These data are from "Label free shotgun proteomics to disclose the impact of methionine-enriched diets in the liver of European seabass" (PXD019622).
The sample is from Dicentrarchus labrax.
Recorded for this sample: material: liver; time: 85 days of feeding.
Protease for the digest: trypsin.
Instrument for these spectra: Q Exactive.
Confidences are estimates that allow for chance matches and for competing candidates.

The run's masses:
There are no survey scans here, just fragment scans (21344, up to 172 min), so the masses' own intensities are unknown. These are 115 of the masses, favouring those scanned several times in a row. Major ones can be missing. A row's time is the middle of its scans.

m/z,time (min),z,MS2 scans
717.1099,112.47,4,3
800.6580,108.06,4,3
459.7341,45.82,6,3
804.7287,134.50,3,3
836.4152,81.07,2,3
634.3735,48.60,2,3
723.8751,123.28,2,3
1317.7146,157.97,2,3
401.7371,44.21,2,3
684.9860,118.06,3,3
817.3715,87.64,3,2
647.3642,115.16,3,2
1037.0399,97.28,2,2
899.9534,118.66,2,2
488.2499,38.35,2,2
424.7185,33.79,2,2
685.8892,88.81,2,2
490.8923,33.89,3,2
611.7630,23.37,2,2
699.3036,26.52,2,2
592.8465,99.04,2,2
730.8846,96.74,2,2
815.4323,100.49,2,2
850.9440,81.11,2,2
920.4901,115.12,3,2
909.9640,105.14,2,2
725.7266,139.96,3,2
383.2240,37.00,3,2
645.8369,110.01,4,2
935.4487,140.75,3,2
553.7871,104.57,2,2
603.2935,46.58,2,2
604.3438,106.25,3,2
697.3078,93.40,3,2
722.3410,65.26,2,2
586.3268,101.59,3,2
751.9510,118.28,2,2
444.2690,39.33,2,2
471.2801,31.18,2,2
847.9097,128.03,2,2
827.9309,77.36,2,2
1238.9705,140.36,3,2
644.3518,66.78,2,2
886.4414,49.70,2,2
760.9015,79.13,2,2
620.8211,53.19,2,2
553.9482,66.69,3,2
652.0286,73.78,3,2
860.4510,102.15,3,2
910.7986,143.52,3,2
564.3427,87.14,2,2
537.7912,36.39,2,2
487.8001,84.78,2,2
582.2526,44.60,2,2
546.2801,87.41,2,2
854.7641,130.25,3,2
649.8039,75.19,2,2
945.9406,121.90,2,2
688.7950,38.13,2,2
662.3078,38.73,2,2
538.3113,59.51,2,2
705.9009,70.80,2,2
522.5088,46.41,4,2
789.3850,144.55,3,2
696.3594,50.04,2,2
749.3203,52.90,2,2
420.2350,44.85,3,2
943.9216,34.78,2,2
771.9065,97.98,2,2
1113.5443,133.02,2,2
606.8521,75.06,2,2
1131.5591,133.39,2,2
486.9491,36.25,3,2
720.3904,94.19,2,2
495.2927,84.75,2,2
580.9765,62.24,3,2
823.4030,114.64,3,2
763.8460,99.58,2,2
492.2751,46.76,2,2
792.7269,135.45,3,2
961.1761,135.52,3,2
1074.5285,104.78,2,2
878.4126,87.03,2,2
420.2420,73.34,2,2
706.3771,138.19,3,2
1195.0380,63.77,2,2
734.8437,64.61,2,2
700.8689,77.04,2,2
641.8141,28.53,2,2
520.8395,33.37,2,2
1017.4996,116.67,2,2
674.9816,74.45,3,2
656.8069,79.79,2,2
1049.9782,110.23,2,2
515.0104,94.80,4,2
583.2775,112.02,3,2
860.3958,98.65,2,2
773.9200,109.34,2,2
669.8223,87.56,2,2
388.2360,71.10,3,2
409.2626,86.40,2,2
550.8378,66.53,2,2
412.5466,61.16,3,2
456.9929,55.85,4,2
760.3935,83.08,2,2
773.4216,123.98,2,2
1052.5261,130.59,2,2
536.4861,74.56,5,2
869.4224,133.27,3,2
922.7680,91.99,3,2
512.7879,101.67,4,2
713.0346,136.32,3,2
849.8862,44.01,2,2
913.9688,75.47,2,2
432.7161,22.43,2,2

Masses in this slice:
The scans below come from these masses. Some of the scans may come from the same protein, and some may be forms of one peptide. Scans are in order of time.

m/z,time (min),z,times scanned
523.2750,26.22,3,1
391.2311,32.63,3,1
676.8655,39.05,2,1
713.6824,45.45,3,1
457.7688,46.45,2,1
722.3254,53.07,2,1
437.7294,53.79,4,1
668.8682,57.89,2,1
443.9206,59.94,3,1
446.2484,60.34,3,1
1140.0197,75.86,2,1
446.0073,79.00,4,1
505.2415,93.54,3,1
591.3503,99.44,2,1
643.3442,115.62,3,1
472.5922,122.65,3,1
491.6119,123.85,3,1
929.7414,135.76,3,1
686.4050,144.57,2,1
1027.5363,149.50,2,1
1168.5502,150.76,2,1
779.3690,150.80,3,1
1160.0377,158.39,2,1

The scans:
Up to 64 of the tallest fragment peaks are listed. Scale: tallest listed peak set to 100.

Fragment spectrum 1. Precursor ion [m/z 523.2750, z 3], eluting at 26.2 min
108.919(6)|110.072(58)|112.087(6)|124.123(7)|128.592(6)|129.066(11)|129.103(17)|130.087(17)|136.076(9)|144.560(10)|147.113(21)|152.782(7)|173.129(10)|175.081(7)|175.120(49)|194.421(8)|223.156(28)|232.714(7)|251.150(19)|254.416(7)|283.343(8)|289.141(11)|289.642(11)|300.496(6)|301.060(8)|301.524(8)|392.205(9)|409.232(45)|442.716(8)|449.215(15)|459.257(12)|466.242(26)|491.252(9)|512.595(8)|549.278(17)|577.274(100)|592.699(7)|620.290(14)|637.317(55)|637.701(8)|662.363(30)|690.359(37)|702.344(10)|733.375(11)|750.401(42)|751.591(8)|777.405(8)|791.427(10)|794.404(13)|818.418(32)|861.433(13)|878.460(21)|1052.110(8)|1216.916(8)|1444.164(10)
Interpretation: REYQIQLNNPHR
Assignment confidence: firm, 99%
Other possibilities: nothing close
Protein: NADH dehydrogenase [ubiquinone] 1 beta subcomplex subunit 4 (A0A8P4GJ16)
Explained peaks:
immonium H: 110.072
immonium R-NH3: 112.087
immonium Y: 136.076
y1: 175.120
b4²⁺: 289.141
y3-NH3: 392.205
y3: 409.232
b3: 449.215
a4: 549.278
b4: 577.274
y5-NH3: 620.290
y5: 637.317
a5: 662.363
b5: 690.359
y6-NH3: 733.375
y6: 750.401
b6: 818.418
y7-NH3: 861.433
y7: 878.460

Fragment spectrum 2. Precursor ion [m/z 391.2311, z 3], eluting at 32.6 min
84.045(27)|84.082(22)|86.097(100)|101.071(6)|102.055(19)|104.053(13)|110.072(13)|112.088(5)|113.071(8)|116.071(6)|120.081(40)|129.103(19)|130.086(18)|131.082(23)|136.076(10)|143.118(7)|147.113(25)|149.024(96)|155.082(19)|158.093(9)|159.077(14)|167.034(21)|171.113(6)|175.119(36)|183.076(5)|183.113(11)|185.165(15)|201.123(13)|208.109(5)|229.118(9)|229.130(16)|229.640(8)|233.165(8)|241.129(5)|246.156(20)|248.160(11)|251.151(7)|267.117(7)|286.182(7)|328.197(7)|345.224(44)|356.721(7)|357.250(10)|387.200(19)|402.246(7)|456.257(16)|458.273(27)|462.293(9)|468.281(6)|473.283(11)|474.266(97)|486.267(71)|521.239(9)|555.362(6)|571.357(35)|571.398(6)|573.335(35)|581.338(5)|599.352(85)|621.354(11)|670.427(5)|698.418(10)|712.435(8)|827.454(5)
Interpretation: TREVLVEVAR
Assignment confidence: firm, 99%
Other possibilities: nothing close
Protein: Purine nucleoside phosphorylase (A0A8C4EDW4)
Explained peaks:
immonium E-H2O: 84.045
immonium L/I: 86.097
immonium E: 102.055
immonium R-NH3: 112.088
internal-VA-CO: 143.118
y1-NH3: 158.093
internal-VA: 171.113
y1: 175.119
internal-EV-CO: 201.123
internal-EV: 229.118
y2-NH3: 229.130
b2-NH3: 241.129
y2: 246.156
y3-NH3: 328.197
y3: 345.224
b3: 387.200
y4-H2O: 456.257
a4: 458.273
y4: 474.266
b4: 486.267
a5: 571.357
y5: 573.335
b5-H2O: 581.338
b5: 599.352
a6: 670.427
b6: 698.418

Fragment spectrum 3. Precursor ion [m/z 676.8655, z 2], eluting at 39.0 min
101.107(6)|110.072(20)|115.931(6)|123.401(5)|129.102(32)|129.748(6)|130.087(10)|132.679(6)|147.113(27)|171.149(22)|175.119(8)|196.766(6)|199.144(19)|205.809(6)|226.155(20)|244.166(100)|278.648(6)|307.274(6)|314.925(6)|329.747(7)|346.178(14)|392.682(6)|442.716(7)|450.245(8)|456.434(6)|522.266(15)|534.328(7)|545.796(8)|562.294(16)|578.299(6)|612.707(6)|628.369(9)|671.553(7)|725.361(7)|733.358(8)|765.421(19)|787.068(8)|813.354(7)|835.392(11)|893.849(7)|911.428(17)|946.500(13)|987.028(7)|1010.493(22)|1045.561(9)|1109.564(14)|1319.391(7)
Interpretation: VVM[Oxidation]ELHADVVPK
Assignment confidence: firm, 99%
Other possibilities: nothing close
Protein: Peptidyl-prolyl cis-trans isomerase (ppiaa, A0A8P4GLS2)
Explained peaks:
immonium K: 101.107
immonium H: 110.072
y1-H2O: 129.102
y1-NH3: 130.087
y1: 147.113
a2: 171.149
b2: 199.144
y2-H2O: 226.155
y2: 244.166
b3: 346.178
y6: 628.369
b6: 725.361
y7: 765.421
b8: 911.428
b9-CH4SO: 946.500
b9: 1010.493
b10-CH4SO: 1045.561
b10: 1109.564

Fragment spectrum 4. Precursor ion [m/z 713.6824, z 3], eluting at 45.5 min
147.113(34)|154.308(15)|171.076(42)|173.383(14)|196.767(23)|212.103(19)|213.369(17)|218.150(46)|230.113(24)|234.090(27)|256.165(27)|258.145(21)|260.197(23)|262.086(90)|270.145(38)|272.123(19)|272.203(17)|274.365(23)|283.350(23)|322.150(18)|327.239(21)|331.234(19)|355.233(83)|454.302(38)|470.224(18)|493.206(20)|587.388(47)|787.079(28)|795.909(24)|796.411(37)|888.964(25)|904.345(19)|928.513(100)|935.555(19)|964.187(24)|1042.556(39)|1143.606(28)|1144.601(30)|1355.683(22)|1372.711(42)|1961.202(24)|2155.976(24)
Interpretation: TC[Carbamidomethyl]TSVAFTQTNPEDKGALAK
Assignment confidence: firm, 99%
Other possibilities: nothing close
Protein: 60S ribosomal protein L7a (A0A8C4D8M6)
Explained peaks:
y1: 147.113
internal-NP: 212.103
y2: 218.150
internal-TQ: 230.113
a2: 234.090
internal-ALA: 256.165
internal-SVA: 258.145
b2: 262.086
y3: 331.234
internal-PEDK: 470.224
y6: 587.388
y15²⁺: 795.909
y15²⁺ isotope: 796.411
y17²⁺: 888.964
y9: 928.513
y10: 1042.556
y11: 1143.606
y11 isotope: 1144.601
y13-NH3: 1355.683
y13: 1372.711

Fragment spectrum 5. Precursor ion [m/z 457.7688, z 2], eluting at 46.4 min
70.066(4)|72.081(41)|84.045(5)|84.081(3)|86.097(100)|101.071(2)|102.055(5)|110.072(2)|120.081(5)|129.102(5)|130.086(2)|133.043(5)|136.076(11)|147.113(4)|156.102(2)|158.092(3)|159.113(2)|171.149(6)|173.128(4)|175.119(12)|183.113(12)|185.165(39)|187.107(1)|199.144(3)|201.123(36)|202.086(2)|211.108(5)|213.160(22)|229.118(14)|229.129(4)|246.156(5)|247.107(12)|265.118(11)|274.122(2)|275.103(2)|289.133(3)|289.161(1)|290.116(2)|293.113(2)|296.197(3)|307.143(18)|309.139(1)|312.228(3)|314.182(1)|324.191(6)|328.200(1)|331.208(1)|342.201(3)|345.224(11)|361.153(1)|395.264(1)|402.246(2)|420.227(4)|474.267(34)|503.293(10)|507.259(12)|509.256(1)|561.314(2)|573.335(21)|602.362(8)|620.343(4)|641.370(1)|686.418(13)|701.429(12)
Against scan 2, the neutral mass is about 257.15 Da lighter. Recurring here: that scan's y1, y2, y3, y4 and y5. Moved by the same mass: scan 2's b4 to 229.118 (b2 here), b5 to 342.201 (b3 here).
Interpretation: EVLVEVAR
Assignment confidence: firm, 99%
Other possibilities: nothing close
Protein: Purine nucleoside phosphorylase (A0A8C4EDW4)
Explained peaks:
immonium V: 72.081
immonium E-H2O: 84.045
immonium L/I: 86.097
a1: 102.055
y1-NH3: 158.092
y1: 175.119
internal-VL-CO: 185.165
a2: 201.123
b2-H2O: 211.108
internal-VL: 213.160
b2: 229.118
y2-NH3: 229.129
y2: 246.156
internal-VLV: 312.228
b3-H2O: 324.191
y3-NH3: 328.200
b3: 342.201
y3: 345.224
y4: 474.267
y5: 573.335
y6: 686.418

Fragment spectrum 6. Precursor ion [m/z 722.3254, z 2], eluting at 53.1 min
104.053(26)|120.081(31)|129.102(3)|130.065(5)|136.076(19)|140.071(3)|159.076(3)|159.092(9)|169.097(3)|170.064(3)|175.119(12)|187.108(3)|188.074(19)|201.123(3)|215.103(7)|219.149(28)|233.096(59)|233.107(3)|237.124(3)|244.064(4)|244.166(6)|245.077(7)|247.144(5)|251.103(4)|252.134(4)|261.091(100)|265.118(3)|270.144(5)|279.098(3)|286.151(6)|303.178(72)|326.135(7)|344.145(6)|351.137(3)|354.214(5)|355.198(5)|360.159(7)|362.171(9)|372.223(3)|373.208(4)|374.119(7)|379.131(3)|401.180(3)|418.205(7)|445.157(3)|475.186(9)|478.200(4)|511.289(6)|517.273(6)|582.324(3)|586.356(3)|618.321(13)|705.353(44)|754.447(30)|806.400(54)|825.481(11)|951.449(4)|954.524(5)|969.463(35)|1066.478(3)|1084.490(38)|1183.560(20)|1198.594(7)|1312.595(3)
Interpretation: MEVDYTSTVDQR
Assignment confidence: firm, 99%
Other possibilities: nothing close
Protein: 26S proteasome non-ATPase regulatory subunit 12 (psmd12, A0A8C4HCX3)
Explained peaks:
immonium M: 104.053
immonium Y: 136.076
y1: 175.119
internal-VD-CO: 187.108
internal-TV: 201.123
internal-VD: 215.103
a2: 233.096
internal-YT-CO: 237.124
internal-DY-CO: 251.103
b2: 261.091
internal-YT: 265.118
internal-DY: 279.098
y2-NH3: 286.151
y2: 303.178
internal-EVD-H2O: 326.135
internal-EVD: 344.145
b3: 360.159
y3-NH3: 401.180
y3: 418.205
b4: 475.186
y4: 517.273
y5: 618.321
y6: 705.353
y7: 806.400
y8-H2O: 951.449
y8: 969.463
y9-H2O: 1066.478
y9: 1084.490
y10: 1183.560
y11: 1312.595

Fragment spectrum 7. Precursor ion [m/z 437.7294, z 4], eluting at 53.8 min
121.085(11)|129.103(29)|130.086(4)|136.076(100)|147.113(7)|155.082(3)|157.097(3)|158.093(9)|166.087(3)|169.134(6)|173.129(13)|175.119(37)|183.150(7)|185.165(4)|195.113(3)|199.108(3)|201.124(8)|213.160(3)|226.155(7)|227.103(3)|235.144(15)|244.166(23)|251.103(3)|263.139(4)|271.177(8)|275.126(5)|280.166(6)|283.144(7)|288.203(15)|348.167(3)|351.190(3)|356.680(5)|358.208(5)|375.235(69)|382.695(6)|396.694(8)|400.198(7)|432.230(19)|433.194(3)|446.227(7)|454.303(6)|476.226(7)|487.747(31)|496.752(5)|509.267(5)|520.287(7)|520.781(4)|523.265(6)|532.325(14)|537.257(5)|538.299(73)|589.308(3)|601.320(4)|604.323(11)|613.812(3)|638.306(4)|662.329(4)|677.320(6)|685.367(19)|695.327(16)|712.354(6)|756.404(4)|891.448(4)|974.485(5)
Interpretation: VYHHTGPVTAFYSLR
Assignment confidence: firm, 99%
Other possibilities: nothing close
Protein: Alanine--glyoxylate aminotransferase (A0A8C4I0Z6)
Explained peaks:
immonium Y: 136.076
internal-GP: 155.082
y1-NH3: 158.093
internal-VT-CO: 173.129
y1: 175.119
internal-VT: 201.124
a2: 235.144
internal-YS: 251.103
b2: 263.139
y2-NH3: 271.177
internal-HH: 275.126
y2: 288.203
b6²⁺: 348.167
y3-NH3: 358.208
y3: 375.235
b7²⁺: 396.694
b3: 400.198
internal-HHTG: 433.194
b8²⁺: 446.227
b9-H2O²⁺: 487.747
b9²⁺: 496.752
y4-H2O: 520.287
b10-H2O²⁺: 523.265
b4: 537.257
y4: 538.299
b5: 638.306
b6-H2O: 677.320
y5: 685.367
b6: 695.327
y6: 756.404
b8: 891.448
b9-H2O: 974.485

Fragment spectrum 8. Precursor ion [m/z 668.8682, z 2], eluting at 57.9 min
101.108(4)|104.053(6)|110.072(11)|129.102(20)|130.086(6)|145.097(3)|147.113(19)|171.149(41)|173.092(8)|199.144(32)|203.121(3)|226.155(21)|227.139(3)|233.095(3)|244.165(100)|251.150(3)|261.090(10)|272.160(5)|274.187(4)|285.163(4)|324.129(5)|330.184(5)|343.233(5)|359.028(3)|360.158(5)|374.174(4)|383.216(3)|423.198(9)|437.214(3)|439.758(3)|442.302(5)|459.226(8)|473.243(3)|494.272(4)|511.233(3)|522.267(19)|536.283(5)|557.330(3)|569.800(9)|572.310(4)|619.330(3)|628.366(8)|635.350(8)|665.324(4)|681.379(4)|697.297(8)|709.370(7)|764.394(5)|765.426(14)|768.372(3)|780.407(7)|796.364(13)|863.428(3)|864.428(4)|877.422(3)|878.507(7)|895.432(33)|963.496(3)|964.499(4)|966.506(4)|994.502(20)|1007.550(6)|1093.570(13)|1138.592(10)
Relative to scan 3, this peptide measures about 15.99 Da lighter. The peaks in common include that scan's b2, y1, y2, y6 and y7. Shifted by that mass: that scan's b3 to 330.184, b6 to 709.370, b8 to 895.432, b9 to 994.502, b10 to 1093.570.
Interpretation: VVMELHADVVPK
Assignment confidence: firm, 99%
Other possibilities: nothing close
Protein: Peptidyl-prolyl cis-trans isomerase (ppiaa, A0A8P4GLS2)
Explained peaks:
immonium K: 101.108
immonium M: 104.053
immonium H: 110.072
y1-H2O: 129.102
y1-NH3: 130.086
y1: 147.113
a2: 171.149
b2: 199.144
y2-H2O: 226.155
y2-NH3: 227.139
internal-ME-CO: 233.095
y2: 244.165
internal-LH: 251.150
internal-ME: 261.090
internal-HAD: 324.129
b3: 330.184
y3: 343.233
internal-VME: 360.158
internal-MEL: 374.174
y7²⁺: 383.216
internal-HADV: 423.198
internal-LHAD: 437.214
y8²⁺: 439.758
y4: 442.302
b4: 459.226
internal-VMEL: 473.243
internal-MELH: 511.233
y5: 557.330
y10²⁺: 569.800
b5: 572.310
y11²⁺: 619.330
y6: 628.366
a6: 681.379
b6: 709.370
y7: 765.426
b7: 780.407
b8-H2O: 877.422
y8: 878.507
b8: 895.432
a9: 966.506
b9: 994.502
y9: 1007.550
b10: 1093.570
y10: 1138.592

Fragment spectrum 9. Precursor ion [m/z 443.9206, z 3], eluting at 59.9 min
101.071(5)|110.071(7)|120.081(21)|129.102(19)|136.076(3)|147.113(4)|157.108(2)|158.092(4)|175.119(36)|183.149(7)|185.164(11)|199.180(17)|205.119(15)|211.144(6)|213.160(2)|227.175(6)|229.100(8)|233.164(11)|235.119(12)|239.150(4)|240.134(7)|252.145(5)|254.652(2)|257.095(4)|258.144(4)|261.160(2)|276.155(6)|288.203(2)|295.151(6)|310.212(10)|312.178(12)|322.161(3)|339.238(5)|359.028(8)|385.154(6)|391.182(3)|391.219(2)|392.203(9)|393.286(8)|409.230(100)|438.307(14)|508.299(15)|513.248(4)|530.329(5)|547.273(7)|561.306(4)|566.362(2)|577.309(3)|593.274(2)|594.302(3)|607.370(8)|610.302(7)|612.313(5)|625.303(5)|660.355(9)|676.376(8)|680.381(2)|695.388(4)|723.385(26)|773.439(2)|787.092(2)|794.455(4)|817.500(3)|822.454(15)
Interpretation: C[Pyro-carbamidomethyl]LQKPLVVPHR
Assignment confidence: fair, 75%
Other possibilities: other (speculative, 25%)
Protein: Alanine--glyoxylate aminotransferase (A0A8C4I0Z6), if the peptide is right
Explained peaks:
immonium Q: 101.071
immonium H: 110.071
y1-H2O: 157.108
y1-NH3: 158.092
y1: 175.119
internal-PL-CO: 183.149
internal-LV-CO: 185.164
y3²⁺: 205.119
internal-PL: 211.144
internal-LV: 213.160
a2: 229.100
internal-PH: 235.119
y4²⁺: 254.652
b2: 257.095
y2-NH3: 295.151
internal-PLV: 310.212
y2: 312.178
internal-KPL: 339.238
b3: 385.154
y3-H2O: 391.219
y3-NH3: 392.203
y3: 409.230
internal-KPLV: 438.307
y4: 508.299
b4: 513.248
b5-NH3: 593.274
y5: 607.370
b5: 610.302
a6: 695.388
b6: 723.385
a7: 794.455
y7: 817.500
b7: 822.454

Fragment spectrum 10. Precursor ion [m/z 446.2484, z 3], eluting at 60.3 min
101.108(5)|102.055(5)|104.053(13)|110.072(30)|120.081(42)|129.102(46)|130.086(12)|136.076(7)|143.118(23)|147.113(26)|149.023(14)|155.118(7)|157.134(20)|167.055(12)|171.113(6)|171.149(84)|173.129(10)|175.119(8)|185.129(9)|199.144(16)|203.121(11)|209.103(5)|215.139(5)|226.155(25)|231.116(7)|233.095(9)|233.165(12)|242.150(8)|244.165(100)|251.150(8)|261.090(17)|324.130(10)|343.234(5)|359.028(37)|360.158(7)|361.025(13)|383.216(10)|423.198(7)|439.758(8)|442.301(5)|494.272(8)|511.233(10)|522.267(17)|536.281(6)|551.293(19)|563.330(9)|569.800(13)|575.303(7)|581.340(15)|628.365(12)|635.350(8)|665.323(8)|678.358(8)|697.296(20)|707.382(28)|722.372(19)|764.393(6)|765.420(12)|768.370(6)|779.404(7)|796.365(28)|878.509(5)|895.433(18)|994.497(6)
The same neutral mass as scan 8, at another charge, but 2 min later. The peaks in common include scan 8's y3, y4, y6, y7, y7²⁺, y8, y8²⁺ and y10²⁺.
Interpretation: VVMELHADVVPK
Assignment confidence: firm, 99%
Other possibilities: nothing close
Protein: Peptidyl-prolyl cis-trans isomerase (ppiaa, A0A8P4GLS2)
Explained peaks:
immonium K: 101.108
immonium E: 102.055
immonium M: 104.053
immonium H: 110.072
y1-H2O: 129.102
y1-NH3: 130.086
y1: 147.113
a2: 171.149
b2: 199.144
y2-H2O: 226.155
y2: 244.165
internal-HAD: 324.130
y3: 343.234
internal-VME: 360.158
y7²⁺: 383.216
internal-HADV: 423.198
y8²⁺: 439.758
y4: 442.301
internal-MELH: 511.233
y10²⁺: 569.800
y6: 628.365
y7: 765.420
y8: 878.509
b8: 895.433
b9: 994.497

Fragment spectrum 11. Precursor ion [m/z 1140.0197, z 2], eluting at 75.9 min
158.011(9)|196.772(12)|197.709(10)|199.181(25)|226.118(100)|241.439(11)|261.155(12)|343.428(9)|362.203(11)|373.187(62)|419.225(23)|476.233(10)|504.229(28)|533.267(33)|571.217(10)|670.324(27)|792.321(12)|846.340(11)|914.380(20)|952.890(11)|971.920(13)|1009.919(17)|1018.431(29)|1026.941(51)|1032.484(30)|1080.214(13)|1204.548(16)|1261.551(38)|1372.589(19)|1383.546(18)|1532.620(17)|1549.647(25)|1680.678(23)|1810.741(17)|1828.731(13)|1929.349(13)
Interpretation: IIPQFMC[Carbamidomethyl]QGGDFTNHNGTGGK
Assignment confidence: firm, 99%
Other possibilities: nothing close
Protein: Peptidyl-prolyl cis-trans isomerase (ppiaa, A0A8P4GLS2)
Explained peaks:
a2: 199.181
internal-PQ: 226.118
y3: 261.155
y4: 362.203
internal-PQF: 373.187
y5: 419.225
internal-PQFM: 504.229
y6: 533.267
y7: 670.324
internal-PQFMC[Carbamidomethyl]Q: 792.321
y17²⁺: 914.380
y19-NH3²⁺: 1018.431
y19²⁺: 1026.941
y10: 1032.484
y12: 1204.548
y13: 1261.551
y14-NH3: 1372.589
y15-NH3: 1532.620
y15: 1549.647
y16: 1680.678
y17-NH3: 1810.741

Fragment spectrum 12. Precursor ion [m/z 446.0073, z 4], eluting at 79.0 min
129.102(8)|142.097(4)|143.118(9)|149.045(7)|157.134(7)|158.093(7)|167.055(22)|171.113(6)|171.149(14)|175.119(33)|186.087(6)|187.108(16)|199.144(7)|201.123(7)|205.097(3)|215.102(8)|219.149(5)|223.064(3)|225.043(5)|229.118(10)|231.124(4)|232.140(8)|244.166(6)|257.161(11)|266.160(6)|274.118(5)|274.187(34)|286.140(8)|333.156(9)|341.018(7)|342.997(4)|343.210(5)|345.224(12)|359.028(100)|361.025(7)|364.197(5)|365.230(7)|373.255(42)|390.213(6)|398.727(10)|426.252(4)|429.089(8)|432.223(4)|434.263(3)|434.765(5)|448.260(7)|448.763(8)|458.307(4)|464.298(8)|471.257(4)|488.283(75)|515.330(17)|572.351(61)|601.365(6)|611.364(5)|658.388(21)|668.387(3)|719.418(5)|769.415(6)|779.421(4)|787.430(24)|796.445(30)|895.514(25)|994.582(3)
Interpretation: KHVVFGQVVEGLDVVR
Assignment confidence: firm, 99%
Other possibilities: nothing close
Protein: Peptidyl-prolyl cis-trans isomerase (ppiaa, A0A8P4GLS2)
Explained peaks:
internal-GL-CO: 143.118
y1-NH3: 158.093
internal-GL: 171.113
internal-VV-CO: 171.149
y1: 175.119
internal-GQ: 186.087
internal-DV-CO: 187.108
internal-VV: 199.144
internal-VE-CO: 201.123
internal-FG: 205.097
internal-DV: 215.102
internal-VE: 229.118
y2-NH3: 257.161
b2: 266.160
y2: 274.187
internal-VEG: 286.140
internal-FGQ: 333.156
b3: 365.230
y3: 373.255
b7-NH3²⁺: 390.213
b7²⁺: 398.727
internal-VFGQ: 432.223
b8²⁺: 448.260
b8²⁺ isotope: 448.763
b4: 464.298
y4-NH3: 471.257
y4: 488.283
y5: 601.365
b5: 611.364
y6: 658.388
b6: 668.387
y7-H2O: 769.415
b7-NH3: 779.421
y7: 787.430
b7: 796.445
b8: 895.514
b9: 994.582

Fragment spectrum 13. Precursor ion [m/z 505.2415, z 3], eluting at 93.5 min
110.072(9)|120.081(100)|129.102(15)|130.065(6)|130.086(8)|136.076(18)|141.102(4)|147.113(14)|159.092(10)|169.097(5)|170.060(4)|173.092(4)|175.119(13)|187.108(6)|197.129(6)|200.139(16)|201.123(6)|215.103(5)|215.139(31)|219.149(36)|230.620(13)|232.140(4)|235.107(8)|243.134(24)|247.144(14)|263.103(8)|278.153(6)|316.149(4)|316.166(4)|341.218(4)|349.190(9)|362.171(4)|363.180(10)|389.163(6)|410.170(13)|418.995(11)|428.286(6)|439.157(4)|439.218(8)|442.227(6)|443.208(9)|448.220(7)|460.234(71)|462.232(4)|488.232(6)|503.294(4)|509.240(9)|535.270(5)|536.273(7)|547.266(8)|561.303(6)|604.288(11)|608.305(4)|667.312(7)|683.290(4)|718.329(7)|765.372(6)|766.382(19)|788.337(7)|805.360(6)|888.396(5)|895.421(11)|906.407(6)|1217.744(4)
Interpretation: VFFDVTSNGSPMGR
Assignment confidence: firm, 99%
Other possibilities: nothing close
Protein: Peptidyl-prolyl cis-trans isomerase (ppiaa, A0A8P4GLS2)
Explained peaks:
immonium F: 120.081
y1: 175.119
internal-DV-CO: 187.108
internal-VT: 201.123
internal-DV: 215.103
a2: 219.149
y4²⁺: 230.620
y2: 232.140
internal-FD-CO: 235.107
b2: 247.144
internal-FD: 263.103
internal-DVT: 316.149
internal-FDV: 362.171
y3: 363.180
internal-FFD: 410.170
y4-NH3: 443.208
y4: 460.234
b4: 509.240
y5: 547.266
y6: 604.288
b5: 608.305
y7: 718.329
y8-NH3: 788.337
y8: 805.360
y9-H2O: 888.396
y9: 906.407

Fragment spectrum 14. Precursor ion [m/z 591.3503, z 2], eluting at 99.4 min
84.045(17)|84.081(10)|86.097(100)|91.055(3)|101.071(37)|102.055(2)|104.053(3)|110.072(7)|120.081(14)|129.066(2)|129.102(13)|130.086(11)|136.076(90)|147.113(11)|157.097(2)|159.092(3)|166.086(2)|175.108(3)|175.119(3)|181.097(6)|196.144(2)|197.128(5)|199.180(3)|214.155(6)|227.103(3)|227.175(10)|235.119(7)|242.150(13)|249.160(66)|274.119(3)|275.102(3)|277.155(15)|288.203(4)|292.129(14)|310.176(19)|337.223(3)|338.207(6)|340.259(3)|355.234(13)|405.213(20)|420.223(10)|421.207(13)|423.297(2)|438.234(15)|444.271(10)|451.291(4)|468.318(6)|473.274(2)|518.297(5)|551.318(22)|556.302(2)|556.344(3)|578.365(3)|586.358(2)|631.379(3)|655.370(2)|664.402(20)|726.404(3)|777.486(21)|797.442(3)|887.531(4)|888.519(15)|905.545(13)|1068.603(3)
Interpretation: LYQLLLQYK
Assignment confidence: firm, 99%
Other possibilities: nothing close
Protein: Regulator of microtubule dynamics protein 1 (FAM82B, E6ZI84)
Explained peaks:
immonium Q-NH3: 84.045
immonium K-NH3: 84.081
immonium L/I: 86.097
immonium Q: 101.071
y1-H2O: 129.102
y1-NH3: 130.086
immonium Y: 136.076
y1: 147.113
internal-LL-CO: 199.180
internal-QL-CO: 214.155
internal-LL: 227.175
internal-QL: 242.150
a2: 249.160
b2: 277.155
internal-YQ: 292.129
y2: 310.176
internal-LLL: 340.259
internal-QLL: 355.234
b3: 405.213
y3-H2O: 420.223
y3-NH3: 421.207
y3: 438.234
internal-QLLL: 468.318
b4: 518.297
y4: 551.318
b5: 631.379
y5: 664.402
y6: 777.486
y7-NH3: 888.519
y7: 905.545
y8: 1068.603

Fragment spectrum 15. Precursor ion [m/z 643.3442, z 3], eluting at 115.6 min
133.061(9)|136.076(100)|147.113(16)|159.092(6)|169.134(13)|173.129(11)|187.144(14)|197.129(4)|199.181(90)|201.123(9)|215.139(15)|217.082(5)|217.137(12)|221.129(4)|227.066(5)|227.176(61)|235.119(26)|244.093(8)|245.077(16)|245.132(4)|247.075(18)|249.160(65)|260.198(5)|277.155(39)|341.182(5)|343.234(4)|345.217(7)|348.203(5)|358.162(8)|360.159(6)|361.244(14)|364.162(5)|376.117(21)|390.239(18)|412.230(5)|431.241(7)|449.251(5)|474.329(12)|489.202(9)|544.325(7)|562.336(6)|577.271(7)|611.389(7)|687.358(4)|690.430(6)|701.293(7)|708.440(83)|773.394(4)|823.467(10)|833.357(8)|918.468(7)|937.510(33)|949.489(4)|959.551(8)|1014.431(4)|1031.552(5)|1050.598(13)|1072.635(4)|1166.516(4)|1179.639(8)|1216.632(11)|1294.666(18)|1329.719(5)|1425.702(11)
Interpretation: ILYLMDEINDPHLTIK
Assignment confidence: firm, 99%
Other possibilities: nothing close
Protein: Cytochrome c oxidase subunit 2 (COX2, A0A0A7BWW5)
Explained peaks:
immonium Y: 136.076
y1: 147.113
internal-LT-CO: 187.144
internal-LT-H2O: 197.129
a2: 199.181
internal-LT: 215.139
internal-DE-CO: 217.082
internal-LM-CO: 217.137
internal-DE-H2O: 227.066
b2: 227.176
internal-PH: 235.119
internal-DE: 245.077
internal-LM: 245.132
internal-MD: 247.075
internal-LY-CO: 249.160
y2: 260.198
internal-LY: 277.155
y3-H2O: 343.234
internal-PHL: 348.203
internal-DEI: 358.162
internal-LMD: 360.159
y3: 361.244
internal-MDE: 376.117
b3: 390.239
internal-PHLT: 449.251
y4: 474.329
internal-LMDE: 489.202
internal-PHLTI: 562.336
y5: 611.389
y6-H2O: 690.430
y6: 708.440
y7: 823.467
y8: 937.510
y9: 1050.598
y10: 1179.639
y11: 1294.666
y12: 1425.702

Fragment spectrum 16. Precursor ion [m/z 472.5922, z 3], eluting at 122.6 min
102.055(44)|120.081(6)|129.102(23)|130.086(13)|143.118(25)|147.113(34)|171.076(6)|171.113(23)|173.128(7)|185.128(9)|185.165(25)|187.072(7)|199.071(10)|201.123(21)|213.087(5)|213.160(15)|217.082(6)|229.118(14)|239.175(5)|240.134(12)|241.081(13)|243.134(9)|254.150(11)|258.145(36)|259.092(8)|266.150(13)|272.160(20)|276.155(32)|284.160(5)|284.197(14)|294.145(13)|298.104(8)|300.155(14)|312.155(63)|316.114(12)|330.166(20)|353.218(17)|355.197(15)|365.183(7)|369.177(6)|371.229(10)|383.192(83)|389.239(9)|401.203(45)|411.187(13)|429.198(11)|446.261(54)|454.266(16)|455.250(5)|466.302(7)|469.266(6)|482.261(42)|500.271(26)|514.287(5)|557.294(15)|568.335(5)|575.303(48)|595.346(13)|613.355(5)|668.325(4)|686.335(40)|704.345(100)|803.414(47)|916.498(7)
Interpretation: ESLAVLVEEGLEK
Assignment confidence: firm, 99%
Other possibilities: nothing close
Protein: Alanine--glyoxylate aminotransferase (A0A8C4I0Z6)
Explained peaks:
a1: 102.055
y1-H2O: 129.102
y1-NH3: 130.086
internal-AV-CO: 143.118
y1: 147.113
internal-AV: 171.113
internal-SL-CO: 173.128
internal-LA: 185.128
internal-VL-CO: 185.165
internal-EG: 187.072
b2-H2O: 199.071
internal-SL: 201.123
internal-VL: 213.160
b2: 217.082
internal-VE: 229.118
internal-EE-H2O: 241.081
internal-LE: 243.134
internal-SLA-H2O: 254.150
y2-H2O: 258.145
internal-EE: 259.092
internal-SLA: 272.160
y2: 276.155
internal-LAV: 284.197
internal-EEG-H2O: 298.104
internal-EGL: 300.155
b3-H2O: 312.155
internal-EEG: 316.114
b3: 330.166
y3-H2O: 371.229
b4-H2O: 383.192
y3: 389.239
b4: 401.203
internal-EEGL: 429.198
y4: 446.261
b5-H2O: 482.261
b5: 500.271
y5-H2O: 557.294
y5: 575.303
b6-H2O: 595.346
b6: 613.355
y6-H2O: 686.335
y6: 704.345
y7: 803.414
y8: 916.498

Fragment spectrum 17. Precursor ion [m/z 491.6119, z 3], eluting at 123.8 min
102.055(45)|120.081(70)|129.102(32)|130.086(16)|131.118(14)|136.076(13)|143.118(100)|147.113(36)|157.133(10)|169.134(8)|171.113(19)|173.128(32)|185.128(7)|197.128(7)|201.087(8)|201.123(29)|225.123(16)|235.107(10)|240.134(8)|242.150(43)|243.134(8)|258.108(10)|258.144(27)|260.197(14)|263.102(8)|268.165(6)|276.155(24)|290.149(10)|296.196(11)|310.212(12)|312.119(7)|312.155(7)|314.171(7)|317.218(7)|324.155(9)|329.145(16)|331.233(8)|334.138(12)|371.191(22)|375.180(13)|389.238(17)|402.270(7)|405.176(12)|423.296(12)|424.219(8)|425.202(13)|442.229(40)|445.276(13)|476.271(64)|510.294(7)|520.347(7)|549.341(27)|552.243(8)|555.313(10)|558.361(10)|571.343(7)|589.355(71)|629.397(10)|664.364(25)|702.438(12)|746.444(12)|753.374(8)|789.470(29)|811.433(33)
Interpretation: LQEAIESLLSLEK
Assignment confidence: firm, 99%
Other possibilities: nothing close
Protein: 26S proteasome non-ATPase regulatory subunit 12 (psmd12, A0A8C4HCX3)
Explained peaks:
immonium E: 102.055
y1-H2O: 129.102
y1-NH3: 130.086
y1: 147.113
b2-NH3: 225.123
b2: 242.150
y2-H2O: 258.144
y2: 276.155
internal-EAI: 314.171
internal-QEA: 329.145
b3: 371.191
y3: 389.238
b4-H2O: 424.219
b4-NH3: 425.202
b4: 442.229
y4: 476.271
b5: 555.313
y5-H2O: 571.343
y5: 589.355
y6: 702.438
b7-H2O: 753.374
y7: 789.470

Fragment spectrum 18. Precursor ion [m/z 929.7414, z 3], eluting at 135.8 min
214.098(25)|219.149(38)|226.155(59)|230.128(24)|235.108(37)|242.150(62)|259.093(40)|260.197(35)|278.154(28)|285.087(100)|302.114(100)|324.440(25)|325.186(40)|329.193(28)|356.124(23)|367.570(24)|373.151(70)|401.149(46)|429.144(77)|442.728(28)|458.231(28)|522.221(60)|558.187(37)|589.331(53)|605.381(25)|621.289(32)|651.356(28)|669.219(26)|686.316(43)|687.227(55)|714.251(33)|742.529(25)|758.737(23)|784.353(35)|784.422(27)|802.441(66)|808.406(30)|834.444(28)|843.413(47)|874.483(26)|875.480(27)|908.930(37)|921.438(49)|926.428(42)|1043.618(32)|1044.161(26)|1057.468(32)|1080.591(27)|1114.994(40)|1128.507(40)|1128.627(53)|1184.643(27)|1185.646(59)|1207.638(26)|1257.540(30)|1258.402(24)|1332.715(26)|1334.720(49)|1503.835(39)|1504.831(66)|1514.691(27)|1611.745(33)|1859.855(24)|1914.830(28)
Interpretation: WDAWNSLGDMPKEEAMAAYVDEMK
Assignment confidence: firm, 99%
Other possibilities: nothing close
Protein: Acyl-CoA-binding domain-containing protein 5 (ACBD5A, E6ZJB2)
Explained peaks:
y2: 278.154
b2: 302.114
b3: 373.151
internal-GDMP: 401.149
y4: 522.221
y5: 621.289
internal-PKEEAM: 686.316
y6: 784.353
y8: 926.428
y9: 1057.468
y20²⁺: 1114.994
y10: 1128.507
y11: 1257.540
y13: 1514.691
y14: 1611.745
y17: 1914.830

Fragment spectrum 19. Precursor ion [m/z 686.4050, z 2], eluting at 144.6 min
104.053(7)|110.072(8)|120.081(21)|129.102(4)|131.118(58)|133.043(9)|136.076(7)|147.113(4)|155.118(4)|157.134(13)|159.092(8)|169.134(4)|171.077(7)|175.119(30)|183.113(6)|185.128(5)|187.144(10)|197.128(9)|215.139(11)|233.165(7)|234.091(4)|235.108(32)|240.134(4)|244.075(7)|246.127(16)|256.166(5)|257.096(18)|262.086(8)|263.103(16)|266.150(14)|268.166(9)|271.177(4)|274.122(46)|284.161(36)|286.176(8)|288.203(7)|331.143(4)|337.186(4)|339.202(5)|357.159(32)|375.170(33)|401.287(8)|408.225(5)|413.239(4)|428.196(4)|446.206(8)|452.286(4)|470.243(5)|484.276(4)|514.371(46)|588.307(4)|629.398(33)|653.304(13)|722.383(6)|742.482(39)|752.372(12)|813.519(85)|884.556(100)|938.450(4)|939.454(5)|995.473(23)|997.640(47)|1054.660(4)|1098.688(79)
Interpretation: LC[Carbamidomethyl]TLAALDILLR
Assignment confidence: firm, 99%
Other possibilities: nothing close
Protein: TATA-binding protein interacting (TIP20) domain-containing protein (cand1, A0A8C4HK43)
Explained peaks:
immonium C(cam): 133.043
internal-LA-CO: 157.134
y1: 175.119
internal-LA: 185.128
internal-TL-CO: 187.144
internal-TL-H2O: 197.128
internal-TL: 215.139
internal-C[Carbamidomethyl]T-CO: 234.091
internal-C[Carbamidomethyl]T-H2O: 244.075
a2: 246.127
internal-LAA: 256.166
internal-C[Carbamidomethyl]T: 262.086
internal-TLA-H2O: 268.166
y2-NH3: 271.177
b2: 274.122
internal-TLA: 286.176
y2: 288.203
b3-H2O: 357.159
b3: 375.170
y3: 401.287
internal-ALDI: 413.239
internal-C[Carbamidomethyl]TLA: 446.206
b4-H2O: 470.243
y4: 514.371
y5: 629.398
y6: 742.482
y7: 813.519
y8: 884.556
y9: 997.640
y10: 1098.688

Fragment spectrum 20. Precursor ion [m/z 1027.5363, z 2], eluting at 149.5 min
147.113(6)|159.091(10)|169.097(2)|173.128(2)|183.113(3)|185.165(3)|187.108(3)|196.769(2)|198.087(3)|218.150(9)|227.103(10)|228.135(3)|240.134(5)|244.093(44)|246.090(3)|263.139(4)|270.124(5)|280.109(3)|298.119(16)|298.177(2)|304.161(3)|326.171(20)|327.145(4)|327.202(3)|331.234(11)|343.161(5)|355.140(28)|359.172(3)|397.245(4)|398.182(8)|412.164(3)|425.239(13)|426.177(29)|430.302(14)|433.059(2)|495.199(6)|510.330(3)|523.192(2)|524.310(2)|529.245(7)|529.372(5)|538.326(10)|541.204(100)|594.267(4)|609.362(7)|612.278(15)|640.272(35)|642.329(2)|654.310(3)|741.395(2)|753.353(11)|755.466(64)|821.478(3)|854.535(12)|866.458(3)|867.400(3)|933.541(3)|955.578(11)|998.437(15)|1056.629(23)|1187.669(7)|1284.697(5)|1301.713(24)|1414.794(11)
Interpretation: [Gln->pyro-Glu]-QWGADVINMTTVPEVVLAK
Assignment confidence: firm, 99%
Other possibilities: nothing close
Protein: Purine nucleoside phosphorylase (A0A8C4EDW4)
Explained peaks:
y1: 147.113
immonium W: 159.091
y2: 218.150
internal-PE: 227.103
internal-IN: 228.135
internal-GAD: 244.093
internal-NM: 246.090
a2: 270.124
b2-H2O: 280.109
b2: 298.119
internal-TVP: 298.177
internal-VPE: 326.171
a3: 327.145
internal-VIN: 327.202
y3: 331.234
internal-GADV: 343.161
b3: 355.140
internal-INM: 359.172
a4: 398.182
internal-VPEV: 425.239
b4: 426.177
y4: 430.302
b5-H2O: 523.192
y5: 529.372
internal-PEVVL: 538.326
b5: 541.204
internal-PEVVLA: 609.362
a6: 612.278
b6: 640.272
b7: 753.353
y7: 755.466
y8: 854.535
b8: 867.400
y9: 955.578
b9: 998.437
y10: 1056.629
y11: 1187.669
y12-NH3: 1284.697
y12: 1301.713
y13: 1414.794

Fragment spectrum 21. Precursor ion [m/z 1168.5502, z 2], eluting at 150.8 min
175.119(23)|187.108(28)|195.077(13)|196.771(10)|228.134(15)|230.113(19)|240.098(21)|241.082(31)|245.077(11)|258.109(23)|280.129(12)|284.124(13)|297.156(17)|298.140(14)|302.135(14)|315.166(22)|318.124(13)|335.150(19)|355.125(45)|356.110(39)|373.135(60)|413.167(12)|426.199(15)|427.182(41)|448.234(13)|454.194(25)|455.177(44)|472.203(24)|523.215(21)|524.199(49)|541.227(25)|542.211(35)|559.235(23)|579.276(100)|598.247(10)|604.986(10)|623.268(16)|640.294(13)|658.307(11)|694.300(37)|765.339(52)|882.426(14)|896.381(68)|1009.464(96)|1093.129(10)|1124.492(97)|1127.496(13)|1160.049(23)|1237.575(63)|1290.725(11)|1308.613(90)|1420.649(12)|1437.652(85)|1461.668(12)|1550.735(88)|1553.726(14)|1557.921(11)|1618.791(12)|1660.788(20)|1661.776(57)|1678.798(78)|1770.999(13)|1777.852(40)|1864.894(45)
Interpretation: QEDVSVQLEALDIMADMLC[Carbamidomethyl]R
Assignment confidence: firm, 99%
Other possibilities: nothing close
Protein: TATA-binding protein interacting (TIP20) domain-containing protein (cand1, A0A8C4HK43)
Explained peaks:
y1: 175.119
internal-VS: 187.108
internal-VQ: 228.134
a2: 230.113
b2-H2O: 240.098
b2-NH3: 241.082
internal-ED: 245.077
b2: 258.109
internal-DVS-H2O: 284.124
internal-SVQ-H2O: 297.156
internal-DVS: 302.135
internal-SVQ: 315.166
y2-NH3: 318.124
y2: 335.150
b3-H2O: 355.125
b3-NH3: 356.110
b3: 373.135
y3: 448.234
b4-H2O: 454.194
b4-NH3: 455.177
b4: 472.203
b5-H2O: 541.227
b5-NH3: 542.211
b5: 559.235
y4: 579.276
b6-H2O: 640.294
b6: 658.307
y5: 694.300
y6: 765.339
b8-NH3: 882.426
y7: 896.381
y8: 1009.464
y9: 1124.492
prec-NH3²⁺: 1160.049
y10: 1237.575
y11: 1308.613
y12: 1437.652
y13: 1550.735
y14-H2O: 1660.788
y14-NH3: 1661.776
y14: 1678.798
y15: 1777.852
y16: 1864.894

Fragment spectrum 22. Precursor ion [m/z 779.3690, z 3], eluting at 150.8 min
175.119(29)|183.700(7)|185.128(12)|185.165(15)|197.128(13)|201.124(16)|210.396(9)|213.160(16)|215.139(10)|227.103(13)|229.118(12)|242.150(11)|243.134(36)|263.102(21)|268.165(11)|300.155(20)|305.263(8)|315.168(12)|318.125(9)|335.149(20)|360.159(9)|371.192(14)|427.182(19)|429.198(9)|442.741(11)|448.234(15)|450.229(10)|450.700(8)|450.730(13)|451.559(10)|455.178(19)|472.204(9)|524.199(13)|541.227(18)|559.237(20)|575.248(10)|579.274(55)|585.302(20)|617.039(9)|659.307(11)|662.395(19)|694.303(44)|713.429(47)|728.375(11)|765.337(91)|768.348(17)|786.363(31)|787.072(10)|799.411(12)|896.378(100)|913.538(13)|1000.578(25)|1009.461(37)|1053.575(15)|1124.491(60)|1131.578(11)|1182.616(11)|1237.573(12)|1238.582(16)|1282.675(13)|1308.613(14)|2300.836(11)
The same neutral mass as scan 21, in a different charge state and at about the same time. The peaks in common include that scan's y4, y5, y6, y7, y8, y9, y10 and y11.
Interpretation: QEDVSVQLEALDIMADMLC[Carbamidomethyl]R
Assignment confidence: firm, 99%
Other possibilities: nothing close
Protein: TATA-binding protein interacting (TIP20) domain-containing protein (cand1, A0A8C4HK43)
Explained peaks:
y1: 175.119
internal-AL: 185.128
internal-LD-CO: 201.124
internal-LE-CO: 215.139
internal-LD: 229.118
internal-QL: 242.150
internal-LE: 243.134
internal-ALD: 300.155
internal-SVQ: 315.168
y2-NH3: 318.125
y2: 335.149
internal-DIM: 360.159
internal-QLE: 371.192
internal-EALD: 429.198
y3: 448.234
b4-NH3: 455.178
b4: 472.204
b5-H2O: 541.227
b5: 559.237
y4: 579.274
y5: 694.303
y6: 765.337
b7-H2O: 768.348
b7: 786.363
y7: 896.378
y8: 1009.461
y9: 1124.491
y10: 1237.573
y10 isotope: 1238.582
y11: 1308.613

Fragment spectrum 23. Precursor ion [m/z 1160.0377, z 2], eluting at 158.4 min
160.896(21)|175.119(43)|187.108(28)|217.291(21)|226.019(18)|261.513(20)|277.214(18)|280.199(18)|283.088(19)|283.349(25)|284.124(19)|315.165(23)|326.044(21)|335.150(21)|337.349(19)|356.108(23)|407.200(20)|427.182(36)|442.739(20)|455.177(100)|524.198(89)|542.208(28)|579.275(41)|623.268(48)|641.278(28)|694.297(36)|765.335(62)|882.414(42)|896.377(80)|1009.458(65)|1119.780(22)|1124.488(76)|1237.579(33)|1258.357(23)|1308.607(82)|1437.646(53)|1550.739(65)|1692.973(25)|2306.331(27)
Relative to scan 22, this peptide measures about 17.02 Da lighter. The peaks in common include scan 22's y4, y5, y6, y7, y8, y9, y10 and y11. Moved by the same mass: scan 22's b4 to 455.177, b5 to 542.208.
Interpretation: [Gln->pyro-Glu]-QEDVSVQLEALDIMADMLC[Carbamidomethyl]R
Assignment confidence: firm, 99%
Other possibilities: nothing close
Protein: TATA-binding protein interacting (TIP20) domain-containing protein (cand1, A0A8C4HK43)
Explained peaks:
y1: 175.119
internal-VS: 187.108
internal-SVQ: 315.165
y2: 335.150
b3: 356.108
a4: 427.182
b4: 455.177
b5-H2O: 524.198
b5: 542.208
y4: 579.275
b6-H2O: 623.268
b6: 641.278
y5: 694.297
y6: 765.335
b8: 882.414
y7: 896.377
y8: 1009.458
y9: 1124.488
y10: 1237.579
y11: 1308.607
y12: 1437.646
y13: 1550.739

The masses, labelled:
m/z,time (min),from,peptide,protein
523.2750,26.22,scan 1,REYQIQLNNPHR,NADH dehydrogenase [ubiquinone] 1 beta subcomplex subunit 4 (A0A8P4GJ16)
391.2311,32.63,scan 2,TREVLVEVAR,Purine nucleoside phosphorylase (A0A8C4EDW4)
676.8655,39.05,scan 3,VVM[Oxidation]ELHADVVPK,ppiaa
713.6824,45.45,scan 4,TC[Carbamidomethyl]TSVAFTQTNPEDKGALAK,60S ribosomal protein L7a (A0A8C4D8M6)
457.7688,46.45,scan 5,EVLVEVAR,Purine nucleoside phosphorylase (A0A8C4EDW4)
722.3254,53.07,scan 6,MEVDYTSTVDQR,psmd12
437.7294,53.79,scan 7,VYHHTGPVTAFYSLR,Alanine--glyoxylate aminotransferase (A0A8C4I0Z6)
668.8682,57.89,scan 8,VVMELHADVVPK,ppiaa
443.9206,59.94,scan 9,C[Pyro-carbamidomethyl]LQKPLVVPHR (uncertain),"Alanine--glyoxylate aminotransferase (A0A8C4I0Z6), if the peptide is right"
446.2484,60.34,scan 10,VVMELHADVVPK,ppiaa
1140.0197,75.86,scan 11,IIPQFMC[Carbamidomethyl]QGGDFTNHNGTGGK,ppiaa
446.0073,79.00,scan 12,KHVVFGQVVEGLDVVR,ppiaa
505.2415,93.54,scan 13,VFFDVTSNGSPMGR,ppiaa
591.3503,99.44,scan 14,LYQLLLQYK,FAM82B
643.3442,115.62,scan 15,ILYLMDEINDPHLTIK,COX2
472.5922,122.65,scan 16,ESLAVLVEEGLEK,Alanine--glyoxylate aminotransferase (A0A8C4I0Z6)
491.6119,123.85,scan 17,LQEAIESLLSLEK,psmd12
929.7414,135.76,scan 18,WDAWNSLGDMPKEEAMAAYVDEMK,ACBD5A
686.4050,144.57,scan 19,LC[Carbamidomethyl]TLAALDILLR,cand1
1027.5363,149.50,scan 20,[Gln->pyro-Glu]-QWGADVINMTTVPEVVLAK,Purine nucleoside phosphorylase (A0A8C4EDW4)
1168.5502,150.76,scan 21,QEDVSVQLEALDIMADMLC[Carbamidomethyl]R,cand1
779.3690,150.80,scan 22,QEDVSVQLEALDIMADMLC[Carbamidomethyl]R,cand1
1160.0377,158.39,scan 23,[Gln->pyro-Glu]-QEDVSVQLEALDIMADMLC[Carbamidomethyl]R,cand1

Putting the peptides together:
- Scans 2, 5 and 20: 3 peptides of Purine nucleoside phosphorylase (A0A8C4EDW4). These scans cover residues 145-154 and 185-203 of its 303 residues.
- Scans 3, 8, 10, 11, 12 and 13: 4 peptides of Peptidyl-prolyl cis-trans isomerase (ppiaa, A0A8P4GLS2). These scans cover residues 6-31, 56-76 and 125-140 of its 165 residues.
- Scans 6 and 17: 2 peptides of 26S proteasome non-ATPase regulatory subunit 12 (psmd12, A0A8C4HCX3). These scans cover residues 16-27 and 40-52 of its 456 residues.
- Scans 7 and 16: 2 peptides of Alanine--glyoxylate aminotransferase (A0A8C4I0Z6). These scans cover residues 286-313 of its 419 residues. Scan 9 may belong here too.
- Scans 19, 21, 22 and 23: 2 peptides of TATA-binding protein interacting (TIP20) domain-containing protein (cand1, A0A8C4HK43). These scans cover residues 145-164 and 672-683 of its 1234 residues.